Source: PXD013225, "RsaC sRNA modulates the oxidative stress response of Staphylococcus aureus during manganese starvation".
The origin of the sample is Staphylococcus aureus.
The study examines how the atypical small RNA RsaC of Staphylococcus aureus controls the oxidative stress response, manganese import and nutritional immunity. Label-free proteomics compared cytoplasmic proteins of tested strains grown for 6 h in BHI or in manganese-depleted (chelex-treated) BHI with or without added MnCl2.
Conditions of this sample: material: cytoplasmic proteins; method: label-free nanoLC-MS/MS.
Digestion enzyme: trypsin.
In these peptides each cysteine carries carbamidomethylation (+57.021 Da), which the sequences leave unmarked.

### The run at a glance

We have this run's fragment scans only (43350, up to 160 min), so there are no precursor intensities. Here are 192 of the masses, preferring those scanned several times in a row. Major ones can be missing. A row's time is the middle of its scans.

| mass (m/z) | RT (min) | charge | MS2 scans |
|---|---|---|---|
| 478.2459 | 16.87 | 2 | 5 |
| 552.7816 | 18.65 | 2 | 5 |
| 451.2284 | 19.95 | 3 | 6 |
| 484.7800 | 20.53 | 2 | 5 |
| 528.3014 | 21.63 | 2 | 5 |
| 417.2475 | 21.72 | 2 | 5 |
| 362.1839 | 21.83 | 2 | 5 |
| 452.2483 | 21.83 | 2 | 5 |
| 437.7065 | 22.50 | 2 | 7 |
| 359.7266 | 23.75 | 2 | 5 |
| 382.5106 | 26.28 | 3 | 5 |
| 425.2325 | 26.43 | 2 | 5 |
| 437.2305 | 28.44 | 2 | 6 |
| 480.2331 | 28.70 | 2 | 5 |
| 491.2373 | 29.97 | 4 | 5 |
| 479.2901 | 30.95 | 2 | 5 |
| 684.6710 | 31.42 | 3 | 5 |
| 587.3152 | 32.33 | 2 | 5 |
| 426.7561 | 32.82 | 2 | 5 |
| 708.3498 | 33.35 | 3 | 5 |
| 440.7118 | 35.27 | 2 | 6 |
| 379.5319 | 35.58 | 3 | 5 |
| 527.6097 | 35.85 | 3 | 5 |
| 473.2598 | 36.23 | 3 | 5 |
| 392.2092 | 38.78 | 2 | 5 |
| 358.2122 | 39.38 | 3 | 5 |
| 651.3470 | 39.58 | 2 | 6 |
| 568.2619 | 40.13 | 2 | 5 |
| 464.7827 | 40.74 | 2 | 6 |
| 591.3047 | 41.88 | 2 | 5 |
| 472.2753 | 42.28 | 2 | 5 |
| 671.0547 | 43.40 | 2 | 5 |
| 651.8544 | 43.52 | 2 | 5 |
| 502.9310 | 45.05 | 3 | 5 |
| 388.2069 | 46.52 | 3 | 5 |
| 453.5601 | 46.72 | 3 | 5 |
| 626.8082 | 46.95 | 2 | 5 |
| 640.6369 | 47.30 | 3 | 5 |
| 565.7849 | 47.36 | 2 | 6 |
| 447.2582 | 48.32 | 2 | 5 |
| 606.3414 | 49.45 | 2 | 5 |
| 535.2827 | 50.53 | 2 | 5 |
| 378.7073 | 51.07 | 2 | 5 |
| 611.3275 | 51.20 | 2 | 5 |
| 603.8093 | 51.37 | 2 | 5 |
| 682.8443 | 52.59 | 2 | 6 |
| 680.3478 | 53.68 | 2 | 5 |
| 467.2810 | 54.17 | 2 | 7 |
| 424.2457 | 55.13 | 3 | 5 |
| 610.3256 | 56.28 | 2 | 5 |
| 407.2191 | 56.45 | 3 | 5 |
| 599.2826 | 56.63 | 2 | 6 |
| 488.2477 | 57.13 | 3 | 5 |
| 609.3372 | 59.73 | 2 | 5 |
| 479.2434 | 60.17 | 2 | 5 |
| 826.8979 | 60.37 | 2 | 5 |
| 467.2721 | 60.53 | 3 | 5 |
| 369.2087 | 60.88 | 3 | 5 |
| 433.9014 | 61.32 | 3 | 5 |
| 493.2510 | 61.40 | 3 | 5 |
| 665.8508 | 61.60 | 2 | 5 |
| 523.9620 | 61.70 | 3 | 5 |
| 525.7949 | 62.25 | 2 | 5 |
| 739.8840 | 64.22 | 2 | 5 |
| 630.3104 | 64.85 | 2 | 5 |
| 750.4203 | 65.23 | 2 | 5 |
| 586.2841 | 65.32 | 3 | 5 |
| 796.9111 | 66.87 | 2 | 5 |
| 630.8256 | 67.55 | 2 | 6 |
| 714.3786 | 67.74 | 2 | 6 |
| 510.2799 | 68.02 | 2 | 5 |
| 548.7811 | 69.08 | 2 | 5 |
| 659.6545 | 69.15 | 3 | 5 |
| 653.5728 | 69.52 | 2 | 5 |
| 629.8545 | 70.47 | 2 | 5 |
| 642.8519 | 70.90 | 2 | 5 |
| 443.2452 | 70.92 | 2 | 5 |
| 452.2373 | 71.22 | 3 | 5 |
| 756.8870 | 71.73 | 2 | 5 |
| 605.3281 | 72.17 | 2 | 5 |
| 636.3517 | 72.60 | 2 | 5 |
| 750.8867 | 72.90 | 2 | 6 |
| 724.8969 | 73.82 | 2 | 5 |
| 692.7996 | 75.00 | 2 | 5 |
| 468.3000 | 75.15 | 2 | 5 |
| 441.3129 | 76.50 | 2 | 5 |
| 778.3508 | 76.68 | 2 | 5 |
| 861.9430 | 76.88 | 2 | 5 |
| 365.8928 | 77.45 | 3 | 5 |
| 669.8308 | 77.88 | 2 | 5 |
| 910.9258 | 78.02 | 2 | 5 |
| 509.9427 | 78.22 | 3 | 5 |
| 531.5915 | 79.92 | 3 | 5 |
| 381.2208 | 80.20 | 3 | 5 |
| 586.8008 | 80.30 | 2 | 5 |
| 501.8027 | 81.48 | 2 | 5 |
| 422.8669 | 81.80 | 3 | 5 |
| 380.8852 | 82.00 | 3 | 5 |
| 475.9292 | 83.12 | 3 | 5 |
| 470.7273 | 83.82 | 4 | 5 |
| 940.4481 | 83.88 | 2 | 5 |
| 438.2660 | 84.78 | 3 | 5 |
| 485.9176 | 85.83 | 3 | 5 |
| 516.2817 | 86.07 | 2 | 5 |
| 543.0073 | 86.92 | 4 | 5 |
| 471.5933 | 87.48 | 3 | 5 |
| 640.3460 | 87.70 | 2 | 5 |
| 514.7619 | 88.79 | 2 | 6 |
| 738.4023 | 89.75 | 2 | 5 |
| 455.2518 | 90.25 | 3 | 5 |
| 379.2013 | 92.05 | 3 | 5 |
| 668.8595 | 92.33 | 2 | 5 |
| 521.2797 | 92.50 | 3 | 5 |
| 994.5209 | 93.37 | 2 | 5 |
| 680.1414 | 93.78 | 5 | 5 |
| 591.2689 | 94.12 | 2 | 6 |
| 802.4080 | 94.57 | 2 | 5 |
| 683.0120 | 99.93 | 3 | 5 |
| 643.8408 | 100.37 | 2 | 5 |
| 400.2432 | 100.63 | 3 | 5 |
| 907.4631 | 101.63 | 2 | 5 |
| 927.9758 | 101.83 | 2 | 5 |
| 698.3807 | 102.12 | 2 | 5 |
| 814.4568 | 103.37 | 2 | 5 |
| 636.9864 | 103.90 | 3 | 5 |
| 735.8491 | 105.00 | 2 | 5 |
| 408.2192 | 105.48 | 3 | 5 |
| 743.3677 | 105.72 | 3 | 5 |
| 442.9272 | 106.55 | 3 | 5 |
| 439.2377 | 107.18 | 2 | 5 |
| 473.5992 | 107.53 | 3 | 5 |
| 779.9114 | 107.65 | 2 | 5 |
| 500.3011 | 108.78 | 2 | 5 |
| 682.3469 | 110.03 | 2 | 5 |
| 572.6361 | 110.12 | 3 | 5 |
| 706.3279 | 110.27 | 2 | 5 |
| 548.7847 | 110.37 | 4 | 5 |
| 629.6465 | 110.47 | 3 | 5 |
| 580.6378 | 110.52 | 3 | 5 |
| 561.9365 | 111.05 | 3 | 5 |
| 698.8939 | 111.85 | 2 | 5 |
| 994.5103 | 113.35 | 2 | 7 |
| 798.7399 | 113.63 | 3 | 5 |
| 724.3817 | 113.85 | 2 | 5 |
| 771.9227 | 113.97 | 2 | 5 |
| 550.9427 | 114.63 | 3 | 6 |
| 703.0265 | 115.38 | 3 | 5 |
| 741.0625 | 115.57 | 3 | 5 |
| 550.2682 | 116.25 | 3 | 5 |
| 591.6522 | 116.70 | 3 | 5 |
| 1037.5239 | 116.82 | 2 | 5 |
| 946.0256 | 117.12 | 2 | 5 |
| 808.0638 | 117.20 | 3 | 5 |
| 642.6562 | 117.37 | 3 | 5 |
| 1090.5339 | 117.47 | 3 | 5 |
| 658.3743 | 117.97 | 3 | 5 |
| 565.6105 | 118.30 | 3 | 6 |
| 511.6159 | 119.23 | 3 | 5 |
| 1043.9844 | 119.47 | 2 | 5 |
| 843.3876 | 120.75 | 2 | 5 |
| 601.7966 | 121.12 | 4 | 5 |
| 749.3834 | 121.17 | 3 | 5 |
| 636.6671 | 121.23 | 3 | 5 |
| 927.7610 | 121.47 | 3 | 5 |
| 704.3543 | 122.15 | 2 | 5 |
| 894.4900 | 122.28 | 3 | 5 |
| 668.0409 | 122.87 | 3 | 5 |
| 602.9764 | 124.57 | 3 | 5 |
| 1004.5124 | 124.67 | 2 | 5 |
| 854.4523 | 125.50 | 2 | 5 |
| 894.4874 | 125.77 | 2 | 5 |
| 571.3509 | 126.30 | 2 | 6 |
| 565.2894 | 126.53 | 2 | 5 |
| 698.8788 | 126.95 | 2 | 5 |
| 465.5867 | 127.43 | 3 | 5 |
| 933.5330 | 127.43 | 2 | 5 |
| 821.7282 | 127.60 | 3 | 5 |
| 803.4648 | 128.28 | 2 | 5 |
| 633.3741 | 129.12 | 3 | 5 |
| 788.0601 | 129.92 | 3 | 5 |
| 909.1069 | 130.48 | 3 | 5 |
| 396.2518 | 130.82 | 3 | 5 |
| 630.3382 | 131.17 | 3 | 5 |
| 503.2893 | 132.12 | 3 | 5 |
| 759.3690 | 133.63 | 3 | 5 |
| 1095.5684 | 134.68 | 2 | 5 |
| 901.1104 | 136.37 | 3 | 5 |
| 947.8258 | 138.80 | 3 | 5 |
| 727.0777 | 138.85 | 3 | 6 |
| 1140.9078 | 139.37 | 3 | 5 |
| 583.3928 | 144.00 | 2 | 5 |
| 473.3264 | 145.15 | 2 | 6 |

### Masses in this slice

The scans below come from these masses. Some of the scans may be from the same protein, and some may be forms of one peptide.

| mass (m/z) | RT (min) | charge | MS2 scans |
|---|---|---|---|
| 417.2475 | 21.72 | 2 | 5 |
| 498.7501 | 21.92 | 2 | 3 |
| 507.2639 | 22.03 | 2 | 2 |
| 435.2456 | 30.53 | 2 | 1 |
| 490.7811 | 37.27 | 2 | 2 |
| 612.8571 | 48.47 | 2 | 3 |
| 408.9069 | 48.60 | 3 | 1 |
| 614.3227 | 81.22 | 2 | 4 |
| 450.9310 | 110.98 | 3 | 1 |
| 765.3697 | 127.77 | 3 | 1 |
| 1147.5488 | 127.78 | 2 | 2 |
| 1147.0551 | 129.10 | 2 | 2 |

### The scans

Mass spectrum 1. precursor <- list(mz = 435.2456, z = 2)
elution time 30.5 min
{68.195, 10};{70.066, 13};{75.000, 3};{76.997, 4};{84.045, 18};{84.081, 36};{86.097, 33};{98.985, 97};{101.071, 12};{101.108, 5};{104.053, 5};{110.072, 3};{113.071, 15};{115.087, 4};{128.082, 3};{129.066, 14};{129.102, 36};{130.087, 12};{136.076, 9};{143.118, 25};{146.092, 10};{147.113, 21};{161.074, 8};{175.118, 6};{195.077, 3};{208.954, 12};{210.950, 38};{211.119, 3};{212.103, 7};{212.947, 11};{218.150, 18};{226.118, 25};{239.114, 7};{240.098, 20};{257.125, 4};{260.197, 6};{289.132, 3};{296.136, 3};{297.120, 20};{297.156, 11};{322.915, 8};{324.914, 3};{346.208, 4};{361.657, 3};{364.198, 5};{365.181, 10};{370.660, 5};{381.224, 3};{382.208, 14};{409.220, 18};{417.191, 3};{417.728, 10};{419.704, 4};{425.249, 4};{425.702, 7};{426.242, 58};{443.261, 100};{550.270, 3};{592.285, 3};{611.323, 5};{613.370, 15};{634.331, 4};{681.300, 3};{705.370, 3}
Possible identities:
1. QQGIPQAK, probability 0.99
Source protein: Similar to outer membrane protein (SAV0307, A0A0H3JQ49)
What each peak is:
y4 443.261
precursor-H2O(2+) 426.242
y1-H2O 129.102
imm. K-NH3 84.081
imm. L/I 86.097
internal PQ 226.118
y1 147.113
b2-NH3 240.098
b3-NH3 297.120
imm. Q-NH3 84.045
y2 218.150
b4-H2O 409.220
y6 613.370
imm. P 70.066
y1-NH3 130.087
a1 101.071
internal PQA 297.156
b2-H2O 239.114
imm. K 101.108
b6-H2O 634.331
y4-H2O 425.249
b2 257.125
y3 346.208
b7-H2O 705.370
b3-H2O 296.136

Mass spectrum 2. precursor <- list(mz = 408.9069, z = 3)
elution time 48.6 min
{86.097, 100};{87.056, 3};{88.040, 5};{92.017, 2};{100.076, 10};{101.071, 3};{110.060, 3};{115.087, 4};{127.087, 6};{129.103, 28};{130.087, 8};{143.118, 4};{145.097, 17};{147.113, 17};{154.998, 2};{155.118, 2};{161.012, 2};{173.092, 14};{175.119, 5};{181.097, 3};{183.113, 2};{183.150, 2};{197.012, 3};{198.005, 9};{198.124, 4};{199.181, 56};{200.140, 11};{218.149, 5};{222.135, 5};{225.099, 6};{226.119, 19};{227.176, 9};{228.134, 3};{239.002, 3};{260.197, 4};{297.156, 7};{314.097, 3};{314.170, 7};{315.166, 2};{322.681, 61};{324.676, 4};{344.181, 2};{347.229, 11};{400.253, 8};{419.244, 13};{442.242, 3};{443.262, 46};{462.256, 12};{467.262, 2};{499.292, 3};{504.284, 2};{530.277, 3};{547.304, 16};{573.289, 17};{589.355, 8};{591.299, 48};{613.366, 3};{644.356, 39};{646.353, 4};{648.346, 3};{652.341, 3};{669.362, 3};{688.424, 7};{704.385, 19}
Compared with scan 1, the neutral mass is about 355.22 Da heavier. The peaks in common include scan 1's y1, y2, y4 and y6.
Possible identities:
1. NLKQQGIPQAK, probability 0.99
Source protein: Similar to outer membrane protein (SAV0307, A0A0H3JQ49)
What each peak is:
imm. L/I 86.097
y4 443.262
y1-H2O 129.103
y1 147.113
a2 200.140
y1-NH3 130.087
internal PQA 297.156
y2 218.149
y4(2+) 222.135
a1 87.056
imm. Q 101.071
b6 669.362
y6 613.366
b6-NH3 652.341
y9(2+) 499.292
internal KQQG 442.242
b2 228.134
b9(2+) 504.284
b4-NH3 467.262

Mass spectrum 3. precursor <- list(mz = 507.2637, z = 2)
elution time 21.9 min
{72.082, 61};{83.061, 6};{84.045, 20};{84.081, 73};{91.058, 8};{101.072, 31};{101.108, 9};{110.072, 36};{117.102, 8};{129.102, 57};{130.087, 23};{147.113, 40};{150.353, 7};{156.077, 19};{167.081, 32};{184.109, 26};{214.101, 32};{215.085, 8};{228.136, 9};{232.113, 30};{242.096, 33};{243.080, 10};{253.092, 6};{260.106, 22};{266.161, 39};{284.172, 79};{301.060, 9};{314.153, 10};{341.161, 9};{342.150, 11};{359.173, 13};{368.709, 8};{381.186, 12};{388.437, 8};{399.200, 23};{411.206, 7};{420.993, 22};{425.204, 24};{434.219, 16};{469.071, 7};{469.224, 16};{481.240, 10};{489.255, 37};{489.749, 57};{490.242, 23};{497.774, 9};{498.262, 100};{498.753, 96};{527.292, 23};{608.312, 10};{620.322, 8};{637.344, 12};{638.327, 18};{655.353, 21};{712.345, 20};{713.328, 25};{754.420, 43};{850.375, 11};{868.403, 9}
Possible identities:
1. QMVQKDHK, probability 0.99
Source protein: Similar to outer membrane protein (SAV0307, A0A0H3JQ49)
What each peak is:
precursor-H2O(2+) 498.262
precursor-NH3(2+) 498.753
y2 284.172
imm. K-NH3 84.081
imm. V 72.082
y1-H2O 129.102
y6 754.420
y1 147.113
y2-H2O 266.161
imm. H 110.072
b2-H2O 242.096
a1 101.072
a2 232.113
b6-NH3 713.328
b7-H2O(2+) 425.204
y4 527.292
y3 399.200
y1-NH3 130.087
b2 260.106
y5 655.353
b6-H2O 712.345
imm. Q-NH3 84.045
y5-NH3 638.327
b4-H2O 469.224
b3 359.173
y3-H2O 381.186
y5-H2O 637.344
b3-NH3 342.150
b2-NH3 243.080
internal VQ 228.136
imm. K 101.108
b3-H2O 341.161
y6-H2O(2+) 368.709
internal DH 253.092

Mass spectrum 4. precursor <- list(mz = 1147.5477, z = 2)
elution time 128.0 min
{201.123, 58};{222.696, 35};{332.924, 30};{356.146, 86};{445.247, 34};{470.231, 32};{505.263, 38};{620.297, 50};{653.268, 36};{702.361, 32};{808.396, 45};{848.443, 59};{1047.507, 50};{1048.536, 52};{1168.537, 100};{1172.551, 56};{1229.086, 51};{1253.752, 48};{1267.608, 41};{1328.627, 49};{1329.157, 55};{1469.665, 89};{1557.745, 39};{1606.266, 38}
Possible identities:
1. ANLGNQNIMAVAWYQN[Deamidated]SAEAK, probability 0.90
Source protein: Similar to outer membrane protein (SAV0307, A0A0H3JQ49)
What each peak is:
y10 1168.537
y13 1469.665
y2-NH3 201.123
y6 620.297
b8-NH3 808.396
y11 1267.608
y5 505.263
b5 470.231

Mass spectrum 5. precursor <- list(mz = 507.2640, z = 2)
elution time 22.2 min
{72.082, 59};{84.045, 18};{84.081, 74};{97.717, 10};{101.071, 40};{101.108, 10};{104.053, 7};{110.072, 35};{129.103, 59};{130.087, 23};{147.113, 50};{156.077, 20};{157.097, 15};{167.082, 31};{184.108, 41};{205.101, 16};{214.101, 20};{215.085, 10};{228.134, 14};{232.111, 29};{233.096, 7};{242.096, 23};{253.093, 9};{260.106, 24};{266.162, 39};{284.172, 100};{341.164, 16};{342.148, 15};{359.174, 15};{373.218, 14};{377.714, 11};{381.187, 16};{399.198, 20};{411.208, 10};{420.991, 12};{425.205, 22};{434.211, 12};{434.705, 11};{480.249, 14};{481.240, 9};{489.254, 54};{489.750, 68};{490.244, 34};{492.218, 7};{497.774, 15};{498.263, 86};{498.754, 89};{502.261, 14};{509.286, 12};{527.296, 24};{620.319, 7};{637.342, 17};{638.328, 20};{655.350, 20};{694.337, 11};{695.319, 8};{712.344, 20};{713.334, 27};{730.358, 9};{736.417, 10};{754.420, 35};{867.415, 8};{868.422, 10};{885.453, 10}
The same precursor as scan 3 and at about the same time. The peaks in common include that scan's b2, b3, y1, y2, y3, y4, y5 and y6.
Possible identities:
1. QMVQKDHK, probability 0.99
Source protein: Similar to outer membrane protein (SAV0307, A0A0H3JQ49)
What each peak is:
y2 284.172
precursor-NH3(2+) 498.754
precursor-H2O(2+) 498.263
imm. K-NH3 84.081
imm. V 72.082
y1-H2O 129.103
y1 147.113
a1 101.071
y2-H2O 266.162
y6 754.420
imm. H 110.072
a2 232.111
b6-NH3 713.334
b2 260.106
y4 527.296
y1-NH3 130.087
b2-H2O 242.096
b7-H2O(2+) 425.205
b6-H2O 712.344
y5 655.350
y3 399.198
y5-NH3 638.328
imm. Q-NH3 84.045
y5-H2O 637.342
b3-H2O 341.164
y3-H2O 381.187
b3 359.174
b3-NH3 342.148
internal VQ 228.134
b7(2+) 434.211
y4-H2O 509.286
y6(2+) 377.714
y6-H2O 736.417
imm. K 101.108
y7 885.453
internal DH 253.093
b6 730.358
b7 867.415
imm. M 104.053

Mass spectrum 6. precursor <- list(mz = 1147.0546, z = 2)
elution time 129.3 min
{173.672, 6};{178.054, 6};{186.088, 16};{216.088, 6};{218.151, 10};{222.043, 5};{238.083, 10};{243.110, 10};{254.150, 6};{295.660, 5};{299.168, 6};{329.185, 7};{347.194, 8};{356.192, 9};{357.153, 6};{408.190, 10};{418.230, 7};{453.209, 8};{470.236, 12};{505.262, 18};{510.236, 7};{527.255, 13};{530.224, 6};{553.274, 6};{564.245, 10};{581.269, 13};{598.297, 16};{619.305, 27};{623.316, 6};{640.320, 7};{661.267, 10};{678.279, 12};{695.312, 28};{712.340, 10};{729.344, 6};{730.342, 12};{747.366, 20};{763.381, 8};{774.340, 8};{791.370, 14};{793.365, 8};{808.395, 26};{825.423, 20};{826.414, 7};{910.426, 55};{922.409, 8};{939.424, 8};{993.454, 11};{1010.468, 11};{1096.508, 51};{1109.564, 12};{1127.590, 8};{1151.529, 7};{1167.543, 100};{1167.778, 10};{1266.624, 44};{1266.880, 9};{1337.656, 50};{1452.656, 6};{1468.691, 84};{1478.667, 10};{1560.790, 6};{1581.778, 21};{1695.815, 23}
Compared with scan 4, this peptide measures about 0.99 Da lighter. Shared peaks include scan 4's b5 and y5. Moved by the same mass: that scan's y6 to 619.305, y10 to 1167.543, y11 to 1266.624, y13 to 1468.691.
Possible identities:
1. ANLGNQNIMAVAWYQNSAEAK, probability 0.99
Source protein: Similar to outer membrane protein (SAV0307, A0A0H3JQ49)
What each peak is:
y10 1167.543
y13 1468.691
y8 910.426
y9 1096.508
y12 1337.656
y11 1266.624
b7-NH3 695.312
y6 619.305
b8-NH3 808.395
y15 1695.815
y14 1581.778
y7 747.366
b8 825.423
y5 505.262
b6 598.297
b2 186.088
b6-NH3 581.269
b5 470.236
y7-NH3 730.342
b10-NH3 1010.468
y2 218.151
b7 712.340
internal NQ 243.110
b4 356.192
b5-NH3 453.209
y3 347.194
y3-H2O 329.185
y4 418.230
internal NQN 357.153
b3 299.168

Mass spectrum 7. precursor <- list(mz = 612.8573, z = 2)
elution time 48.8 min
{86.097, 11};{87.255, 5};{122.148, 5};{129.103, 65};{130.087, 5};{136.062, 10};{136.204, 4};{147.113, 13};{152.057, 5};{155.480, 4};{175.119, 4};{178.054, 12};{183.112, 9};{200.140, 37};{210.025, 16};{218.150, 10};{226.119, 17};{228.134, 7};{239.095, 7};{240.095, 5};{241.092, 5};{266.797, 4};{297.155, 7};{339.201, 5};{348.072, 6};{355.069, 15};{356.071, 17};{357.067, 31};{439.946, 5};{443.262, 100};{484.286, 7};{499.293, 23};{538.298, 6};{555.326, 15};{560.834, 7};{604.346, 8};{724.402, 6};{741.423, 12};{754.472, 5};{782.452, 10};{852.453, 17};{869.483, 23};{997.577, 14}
The same neutral mass as scan 2, in a different charge state and at about the same time. The peaks in common include scan 2's b2, y1, y2, y4 and y9(2+).
Possible identities:
1. NLKQQGIPQAK, probability 0.99
Source protein: Similar to outer membrane protein (SAV0307, A0A0H3JQ49)
What each peak is:
y4 443.262
y1-H2O 129.103
a2 200.140
y9(2+) 499.293
y8 869.483
internal PQ 226.119
y8-NH3 852.453
y9 997.577
y1 147.113
y7 741.423
imm. L/I 86.097
y2 218.150
b7 782.452
precursor-NH3(2+) 604.346
b4 484.286
b2 228.134
internal PQA 297.155
y7-NH3 724.402
b3-NH3 339.201
y1-NH3 130.087

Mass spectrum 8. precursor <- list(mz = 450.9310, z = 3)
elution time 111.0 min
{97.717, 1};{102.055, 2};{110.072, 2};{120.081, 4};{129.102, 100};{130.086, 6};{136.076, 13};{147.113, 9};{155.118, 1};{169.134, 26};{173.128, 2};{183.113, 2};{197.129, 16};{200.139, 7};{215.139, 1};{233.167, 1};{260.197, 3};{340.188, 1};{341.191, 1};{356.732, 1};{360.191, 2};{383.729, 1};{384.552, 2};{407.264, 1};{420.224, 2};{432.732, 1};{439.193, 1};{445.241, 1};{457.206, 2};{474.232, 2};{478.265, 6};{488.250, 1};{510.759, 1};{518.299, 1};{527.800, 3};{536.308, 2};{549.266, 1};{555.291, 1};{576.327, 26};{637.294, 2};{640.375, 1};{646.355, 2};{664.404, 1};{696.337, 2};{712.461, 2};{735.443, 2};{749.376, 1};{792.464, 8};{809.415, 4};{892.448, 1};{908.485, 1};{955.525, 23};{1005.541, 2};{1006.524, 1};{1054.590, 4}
Possible identities:
1. AKPVYGAKEFLK, probability 0.99
Source protein: Similar to outer membrane protein (SAV0307, A0A0H3JQ49)
What each peak is:
y1-H2O 129.102
y10(2+) 576.327
y8 955.525
imm. Y 136.076
y1 147.113
y7 792.464
b2 200.139
y8(2+) 478.265
y1-NH3 130.086
imm. F 120.081
y9 1054.590
y2 260.197
y9(2+) 527.800
b2-NH3 183.113
internal PVY 360.191
y4 536.308
imm. E 102.055
internal YGAK 420.224
y10(3+) 384.552
y6 735.443
y5 664.404
y4-H2O 518.299
y3 407.264
y11(2+) 640.375
internal PVYGA 488.250

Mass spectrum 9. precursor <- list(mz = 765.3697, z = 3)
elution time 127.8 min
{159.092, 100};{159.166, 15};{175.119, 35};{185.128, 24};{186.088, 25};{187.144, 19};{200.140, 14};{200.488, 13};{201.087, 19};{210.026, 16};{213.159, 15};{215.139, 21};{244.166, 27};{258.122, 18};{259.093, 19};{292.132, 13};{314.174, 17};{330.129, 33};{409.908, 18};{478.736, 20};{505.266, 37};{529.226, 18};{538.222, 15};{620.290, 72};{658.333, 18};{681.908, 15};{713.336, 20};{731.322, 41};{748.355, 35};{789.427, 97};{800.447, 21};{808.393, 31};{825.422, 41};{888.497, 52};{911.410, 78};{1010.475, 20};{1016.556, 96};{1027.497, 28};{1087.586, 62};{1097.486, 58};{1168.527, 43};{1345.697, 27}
The same neutral mass as scan 4, at another charge and at about the same time. The peaks in common include scan 4's y5, y6 and y10.
Possible identities:
1. ANLGNQNIMAVAWYQN[Deamidated]SAEAK, probability 0.90
Source protein: Similar to outer membrane protein (SAV0307, A0A0H3JQ49)
What each peak is:
imm. W 159.092
y8 911.410
y6 620.290
y9 1097.486
y10 1168.527
b8 825.422
y7-NH3 731.322
y5 505.266
y7 748.355
b8-NH3 808.393
b10 1027.497
b2 186.088
b10-NH3 1010.475
internal AE 201.087
internal AW 258.122
y2-H2O 200.140
internal YQ 292.132

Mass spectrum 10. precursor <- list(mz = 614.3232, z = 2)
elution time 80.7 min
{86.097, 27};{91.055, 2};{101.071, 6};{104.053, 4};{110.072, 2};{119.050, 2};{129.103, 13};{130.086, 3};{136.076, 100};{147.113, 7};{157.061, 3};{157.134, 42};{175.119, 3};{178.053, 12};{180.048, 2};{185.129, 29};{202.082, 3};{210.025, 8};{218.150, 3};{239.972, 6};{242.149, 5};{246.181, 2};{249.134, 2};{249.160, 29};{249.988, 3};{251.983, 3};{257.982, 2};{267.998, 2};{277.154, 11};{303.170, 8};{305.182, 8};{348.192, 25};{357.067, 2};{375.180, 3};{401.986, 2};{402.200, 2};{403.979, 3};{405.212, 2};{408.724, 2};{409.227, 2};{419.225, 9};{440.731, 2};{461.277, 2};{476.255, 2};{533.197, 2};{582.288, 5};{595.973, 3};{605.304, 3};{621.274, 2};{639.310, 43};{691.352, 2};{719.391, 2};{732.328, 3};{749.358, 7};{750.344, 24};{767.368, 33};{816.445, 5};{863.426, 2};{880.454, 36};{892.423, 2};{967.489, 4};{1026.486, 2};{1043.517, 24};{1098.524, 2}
Possible identities:
1. ALYLQGYNSAK, probability 0.99
Source protein: Similar to outer membrane protein (SAV0307, A0A0H3JQ49)
What each peak is:
imm. Y 136.076
y6 639.310
a2 157.134
y8 880.454
y7 767.368
internal LY-CO 249.160
b2 185.129
imm. L/I 86.097
b3 348.192
y7-NH3 750.344
y9 1043.517
y1-H2O 129.103
internal LY 277.154
y4 419.225
y3 305.182
y7-H2O 749.358
y1 147.113
imm. Q 101.071
y5 582.288
internal LQ 242.149
internal NS 202.082
y1-NH3 130.086
y2 218.150
y7-H2O(2+) 375.180
internal YLQ 405.212
y8-NH3 863.426
y9-NH3 1026.486
b4 461.277
y8(2+) 440.731
y4-NH3 402.200

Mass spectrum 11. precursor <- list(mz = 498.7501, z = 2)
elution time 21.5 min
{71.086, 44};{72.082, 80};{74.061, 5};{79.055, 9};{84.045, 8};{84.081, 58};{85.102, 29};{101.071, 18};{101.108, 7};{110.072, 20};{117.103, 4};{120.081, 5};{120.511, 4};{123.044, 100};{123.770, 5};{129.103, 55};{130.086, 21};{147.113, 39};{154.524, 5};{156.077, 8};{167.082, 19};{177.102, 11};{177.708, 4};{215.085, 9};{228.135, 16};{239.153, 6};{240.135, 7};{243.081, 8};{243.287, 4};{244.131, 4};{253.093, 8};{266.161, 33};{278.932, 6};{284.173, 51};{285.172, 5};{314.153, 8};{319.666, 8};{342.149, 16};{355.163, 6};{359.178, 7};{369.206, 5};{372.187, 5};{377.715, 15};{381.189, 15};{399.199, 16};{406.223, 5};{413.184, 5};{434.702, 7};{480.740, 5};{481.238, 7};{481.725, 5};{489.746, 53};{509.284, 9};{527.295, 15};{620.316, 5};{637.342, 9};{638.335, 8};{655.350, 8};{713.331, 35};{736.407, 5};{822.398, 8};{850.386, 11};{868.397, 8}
Against scan 3, the neutral mass is about 17.03 Da lighter. Recurring here: that scan's y1, y2, y3, y4 and y5. Moved by the same mass: that scan's b2 to 243.081, b3 to 342.149.
Possible identities:
1. [Gln->pyro-Glu]-QMVQKDHK, probability 0.99
Source protein: Similar to outer membrane protein (SAV0307, A0A0H3JQ49)
What each peak is:
imm. V 72.082
imm. K-NH3 84.081
y1-H2O 129.103
precursor-H2O(2+) 489.746
y2 284.173
y1 147.113
b6 713.331
y2-H2O 266.161
y1-NH3 130.086
imm. H 110.072
imm. Q 101.071
b3 342.149
internal VQ 228.135
y3 399.199
y3-H2O 381.189
y4 527.295
y6(2+) 377.715
b7 850.386
y5-H2O 637.342
y4-H2O 509.284
a2 215.085
y5 655.350
y5-NH3(2+) 319.666
a3 314.153
a7 822.398
a1 84.045
b2 243.081
internal DH 253.093
internal MVQ 359.178
imm. K 101.108
y6-H2O 736.407
internal QKD 372.187
internal KD 244.131

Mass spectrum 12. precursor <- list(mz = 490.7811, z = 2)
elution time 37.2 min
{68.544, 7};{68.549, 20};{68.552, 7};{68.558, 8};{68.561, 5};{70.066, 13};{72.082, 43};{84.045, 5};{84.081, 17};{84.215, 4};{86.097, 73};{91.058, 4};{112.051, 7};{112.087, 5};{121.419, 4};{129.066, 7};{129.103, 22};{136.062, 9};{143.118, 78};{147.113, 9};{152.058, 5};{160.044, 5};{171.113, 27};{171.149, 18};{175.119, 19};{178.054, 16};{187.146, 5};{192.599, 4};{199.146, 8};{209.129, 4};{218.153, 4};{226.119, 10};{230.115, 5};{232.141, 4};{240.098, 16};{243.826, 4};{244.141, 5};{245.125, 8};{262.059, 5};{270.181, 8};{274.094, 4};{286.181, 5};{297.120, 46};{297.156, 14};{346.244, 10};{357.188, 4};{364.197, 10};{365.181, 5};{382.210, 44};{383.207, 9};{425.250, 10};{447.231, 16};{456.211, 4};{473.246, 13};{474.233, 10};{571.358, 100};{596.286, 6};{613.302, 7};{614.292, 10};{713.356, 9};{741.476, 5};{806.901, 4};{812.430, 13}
Possible identities:
1. [Gln->pyro-Glu]-QQGIPQAKK, probability 0.95
Source protein: Similar to outer membrane protein (SAV0307, A0A0H3JQ49)
What each peak is:
y5 571.358
imm. L/I 86.097
b3 297.120
y1-H2O 129.103
imm. K-NH3 84.081
b2 240.098
internal PQA 297.156
imm. P 70.066
internal PQAK 425.250
y3 346.244
y1 147.113
y7 741.476
a1 84.045
y5(2+) 286.181

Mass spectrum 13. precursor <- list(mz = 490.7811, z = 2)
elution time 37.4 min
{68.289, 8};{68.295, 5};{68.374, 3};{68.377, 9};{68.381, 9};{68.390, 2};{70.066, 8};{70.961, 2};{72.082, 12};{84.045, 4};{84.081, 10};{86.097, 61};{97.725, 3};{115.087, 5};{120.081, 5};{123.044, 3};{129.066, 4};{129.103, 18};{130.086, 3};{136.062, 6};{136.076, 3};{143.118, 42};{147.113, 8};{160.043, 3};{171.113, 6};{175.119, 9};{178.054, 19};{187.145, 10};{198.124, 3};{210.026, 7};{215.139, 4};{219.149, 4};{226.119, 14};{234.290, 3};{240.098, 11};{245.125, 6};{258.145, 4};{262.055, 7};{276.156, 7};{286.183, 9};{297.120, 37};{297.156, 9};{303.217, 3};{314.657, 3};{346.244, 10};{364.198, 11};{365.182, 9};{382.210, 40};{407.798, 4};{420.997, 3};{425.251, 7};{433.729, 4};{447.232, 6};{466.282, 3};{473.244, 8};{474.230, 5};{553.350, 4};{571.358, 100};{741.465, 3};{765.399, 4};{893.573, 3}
The same precursor as scan 12 and at about the same time. The peaks in common include scan 12's b2, b3, y1, y3, y5, y5(2+) and y7.
Possible identities:
1. [Gln->pyro-Glu]-QQGIPQAKK, probability 0.95
Source protein: Similar to outer membrane protein (SAV0307, A0A0H3JQ49)
What each peak is:
y5 571.358
imm. L/I 86.097
b3 297.120
y1-H2O 129.103
b2 240.098
imm. K-NH3 84.081
y3 346.244
internal PQA 297.156
y5(2+) 286.183
y1 147.113
imm. P 70.066
internal PQAK 425.251
a1 84.045
y7 741.465
y1-NH3 130.086

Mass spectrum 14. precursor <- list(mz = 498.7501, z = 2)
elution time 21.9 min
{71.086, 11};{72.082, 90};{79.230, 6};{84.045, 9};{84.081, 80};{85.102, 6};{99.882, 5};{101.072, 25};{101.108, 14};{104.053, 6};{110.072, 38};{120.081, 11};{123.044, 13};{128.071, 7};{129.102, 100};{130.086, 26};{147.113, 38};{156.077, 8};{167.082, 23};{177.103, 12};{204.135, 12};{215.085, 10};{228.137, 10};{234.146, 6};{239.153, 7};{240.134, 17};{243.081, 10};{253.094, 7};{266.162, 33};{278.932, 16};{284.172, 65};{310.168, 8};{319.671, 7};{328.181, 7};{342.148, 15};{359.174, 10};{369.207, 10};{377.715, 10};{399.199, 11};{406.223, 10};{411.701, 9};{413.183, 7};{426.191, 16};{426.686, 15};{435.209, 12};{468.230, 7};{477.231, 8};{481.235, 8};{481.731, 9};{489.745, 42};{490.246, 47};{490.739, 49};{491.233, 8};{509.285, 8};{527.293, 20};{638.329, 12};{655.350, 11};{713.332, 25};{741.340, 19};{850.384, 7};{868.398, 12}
The same precursor as scan 11 and at about the same time. The peaks in common include scan 11's b6, b7, y1, y2, y3, y4, y5 and y6(2+).
Possible identities:
1. [Gln->pyro-Glu]-QMVQKDHK, probability 0.99
Source protein: Similar to outer membrane protein (SAV0307, A0A0H3JQ49)
What each peak is:
y1-H2O 129.102
imm. V 72.082
imm. K-NH3 84.081
y2 284.172
precursor-NH3(2+) 490.246
precursor-H2O(2+) 489.745
y1 147.113
imm. H 110.072
y2-H2O 266.162
y1-NH3 130.086
b6 713.332
imm. Q 101.072
y4 527.293
b3 342.148
imm. K 101.108
y5-NH3 638.329
y3 399.199
y5 655.350
internal VQ 228.137
internal MVQ 359.174
y6-NH3(2+) 369.207
a2 215.085
y6(2+) 377.715
b2 243.081
a1 84.045
y4-H2O 509.285
b7 850.384
y5-NH3(2+) 319.671
y5(2+) 328.181
internal DH 253.094
imm. M 104.053

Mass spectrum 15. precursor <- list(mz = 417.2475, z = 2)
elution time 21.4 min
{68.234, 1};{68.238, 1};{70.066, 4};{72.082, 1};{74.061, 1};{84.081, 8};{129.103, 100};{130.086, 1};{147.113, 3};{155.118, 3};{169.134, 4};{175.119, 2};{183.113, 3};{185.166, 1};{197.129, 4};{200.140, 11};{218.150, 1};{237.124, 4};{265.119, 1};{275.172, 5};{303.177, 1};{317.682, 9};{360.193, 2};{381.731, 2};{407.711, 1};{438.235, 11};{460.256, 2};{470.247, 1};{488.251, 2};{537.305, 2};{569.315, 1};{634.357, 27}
Against scan 8, the neutral mass is about 517.29 Da lighter. Shared peaks include that scan's b2 and y1. Moved by the same mass, divided by the ion's charge: that scan's y6 to 218.150 (y2 here), y7 to 275.172 (y3 here), y8 to 438.235 (y4 here), y9 to 537.305 (y5 here), y10(2+) to 317.682 (y6(2+) here).
Possible identities:
1. AKPVYGAK, probability 0.99
Source protein: Similar to outer membrane protein (SAV0307, A0A0H3JQ49)
What each peak is:
y1-H2O 129.103
y6 634.357
b2 200.140
y4 438.235
y6(2+) 317.682
imm. K-NH3 84.081
y3 275.172
imm. P 70.066
b2-NH3 183.113
y1 147.113
internal PVYGA 488.251
y5 537.305
internal PVY 360.193
y7(2+) 381.731
y2 218.150
y1-NH3 130.086
imm. V 72.082

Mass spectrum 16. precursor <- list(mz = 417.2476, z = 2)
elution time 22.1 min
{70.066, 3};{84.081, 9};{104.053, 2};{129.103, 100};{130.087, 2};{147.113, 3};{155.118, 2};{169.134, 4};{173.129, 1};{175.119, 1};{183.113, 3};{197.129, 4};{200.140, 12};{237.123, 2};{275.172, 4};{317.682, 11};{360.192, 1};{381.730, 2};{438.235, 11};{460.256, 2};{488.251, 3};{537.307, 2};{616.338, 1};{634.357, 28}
Same precursor as scan 15. Shared peaks include scan 15's b2, y1, y3, y4, y5, y6, y6(2+) and y7(2+).
Possible identities:
1. AKPVYGAK, probability 0.99
Source protein: Similar to outer membrane protein (SAV0307, A0A0H3JQ49)
What each peak is:
y1-H2O 129.103
y6 634.357
b2 200.140
y4 438.235
y6(2+) 317.682
imm. K-NH3 84.081
y3 275.172
y1 147.113
internal PVYGA 488.251
imm. P 70.066
b2-NH3 183.113
y5 537.307
y7(2+) 381.730
y1-NH3 130.087
internal PVY 360.192

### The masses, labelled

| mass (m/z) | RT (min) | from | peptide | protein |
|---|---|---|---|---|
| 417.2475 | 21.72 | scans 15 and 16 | AKPVYGAK | Similar to outer membrane protein (A0A0H3JQ49) |
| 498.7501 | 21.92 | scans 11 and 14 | [Gln->pyro-Glu]-QMVQKDHK | Similar to outer membrane protein (A0A0H3JQ49) |
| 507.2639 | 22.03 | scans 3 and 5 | QMVQKDHK | Similar to outer membrane protein (A0A0H3JQ49) |
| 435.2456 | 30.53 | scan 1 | QQGIPQAK | Similar to outer membrane protein (A0A0H3JQ49) |
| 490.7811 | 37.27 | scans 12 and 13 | [Gln->pyro-Glu]-QQGIPQAKK | Similar to outer membrane protein (A0A0H3JQ49) |
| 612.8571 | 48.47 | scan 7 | NLKQQGIPQAK | Similar to outer membrane protein (A0A0H3JQ49) |
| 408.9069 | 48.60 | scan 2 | NLKQQGIPQAK | Similar to outer membrane protein (A0A0H3JQ49) |
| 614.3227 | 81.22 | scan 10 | ALYLQGYNSAK | Similar to outer membrane protein (A0A0H3JQ49) |
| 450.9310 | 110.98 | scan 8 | AKPVYGAKEFLK | Similar to outer membrane protein (A0A0H3JQ49) |
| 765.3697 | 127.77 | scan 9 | ANLGNQNIMAVAWYQN[Deamidated]SAEAK | Similar to outer membrane protein (A0A0H3JQ49) |
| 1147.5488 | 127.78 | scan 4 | ANLGNQNIMAVAWYQN[Deamidated]SAEAK | Similar to outer membrane protein (A0A0H3JQ49) |
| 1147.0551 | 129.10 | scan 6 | ANLGNQNIMAVAWYQNSAEAK | Similar to outer membrane protein (A0A0H3JQ49) |

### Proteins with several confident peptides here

- Scans 1, 2, 3, 4, 5, 6, 7, 8, 9, 10, 11, 12, 13, 14, 15 and 16: 8 peptides of Similar to outer membrane protein (SAV0307, A0A0H3JQ49). These scans cover residues 51-82, 138-149, 176-187 and 205-212 of its 296 residues.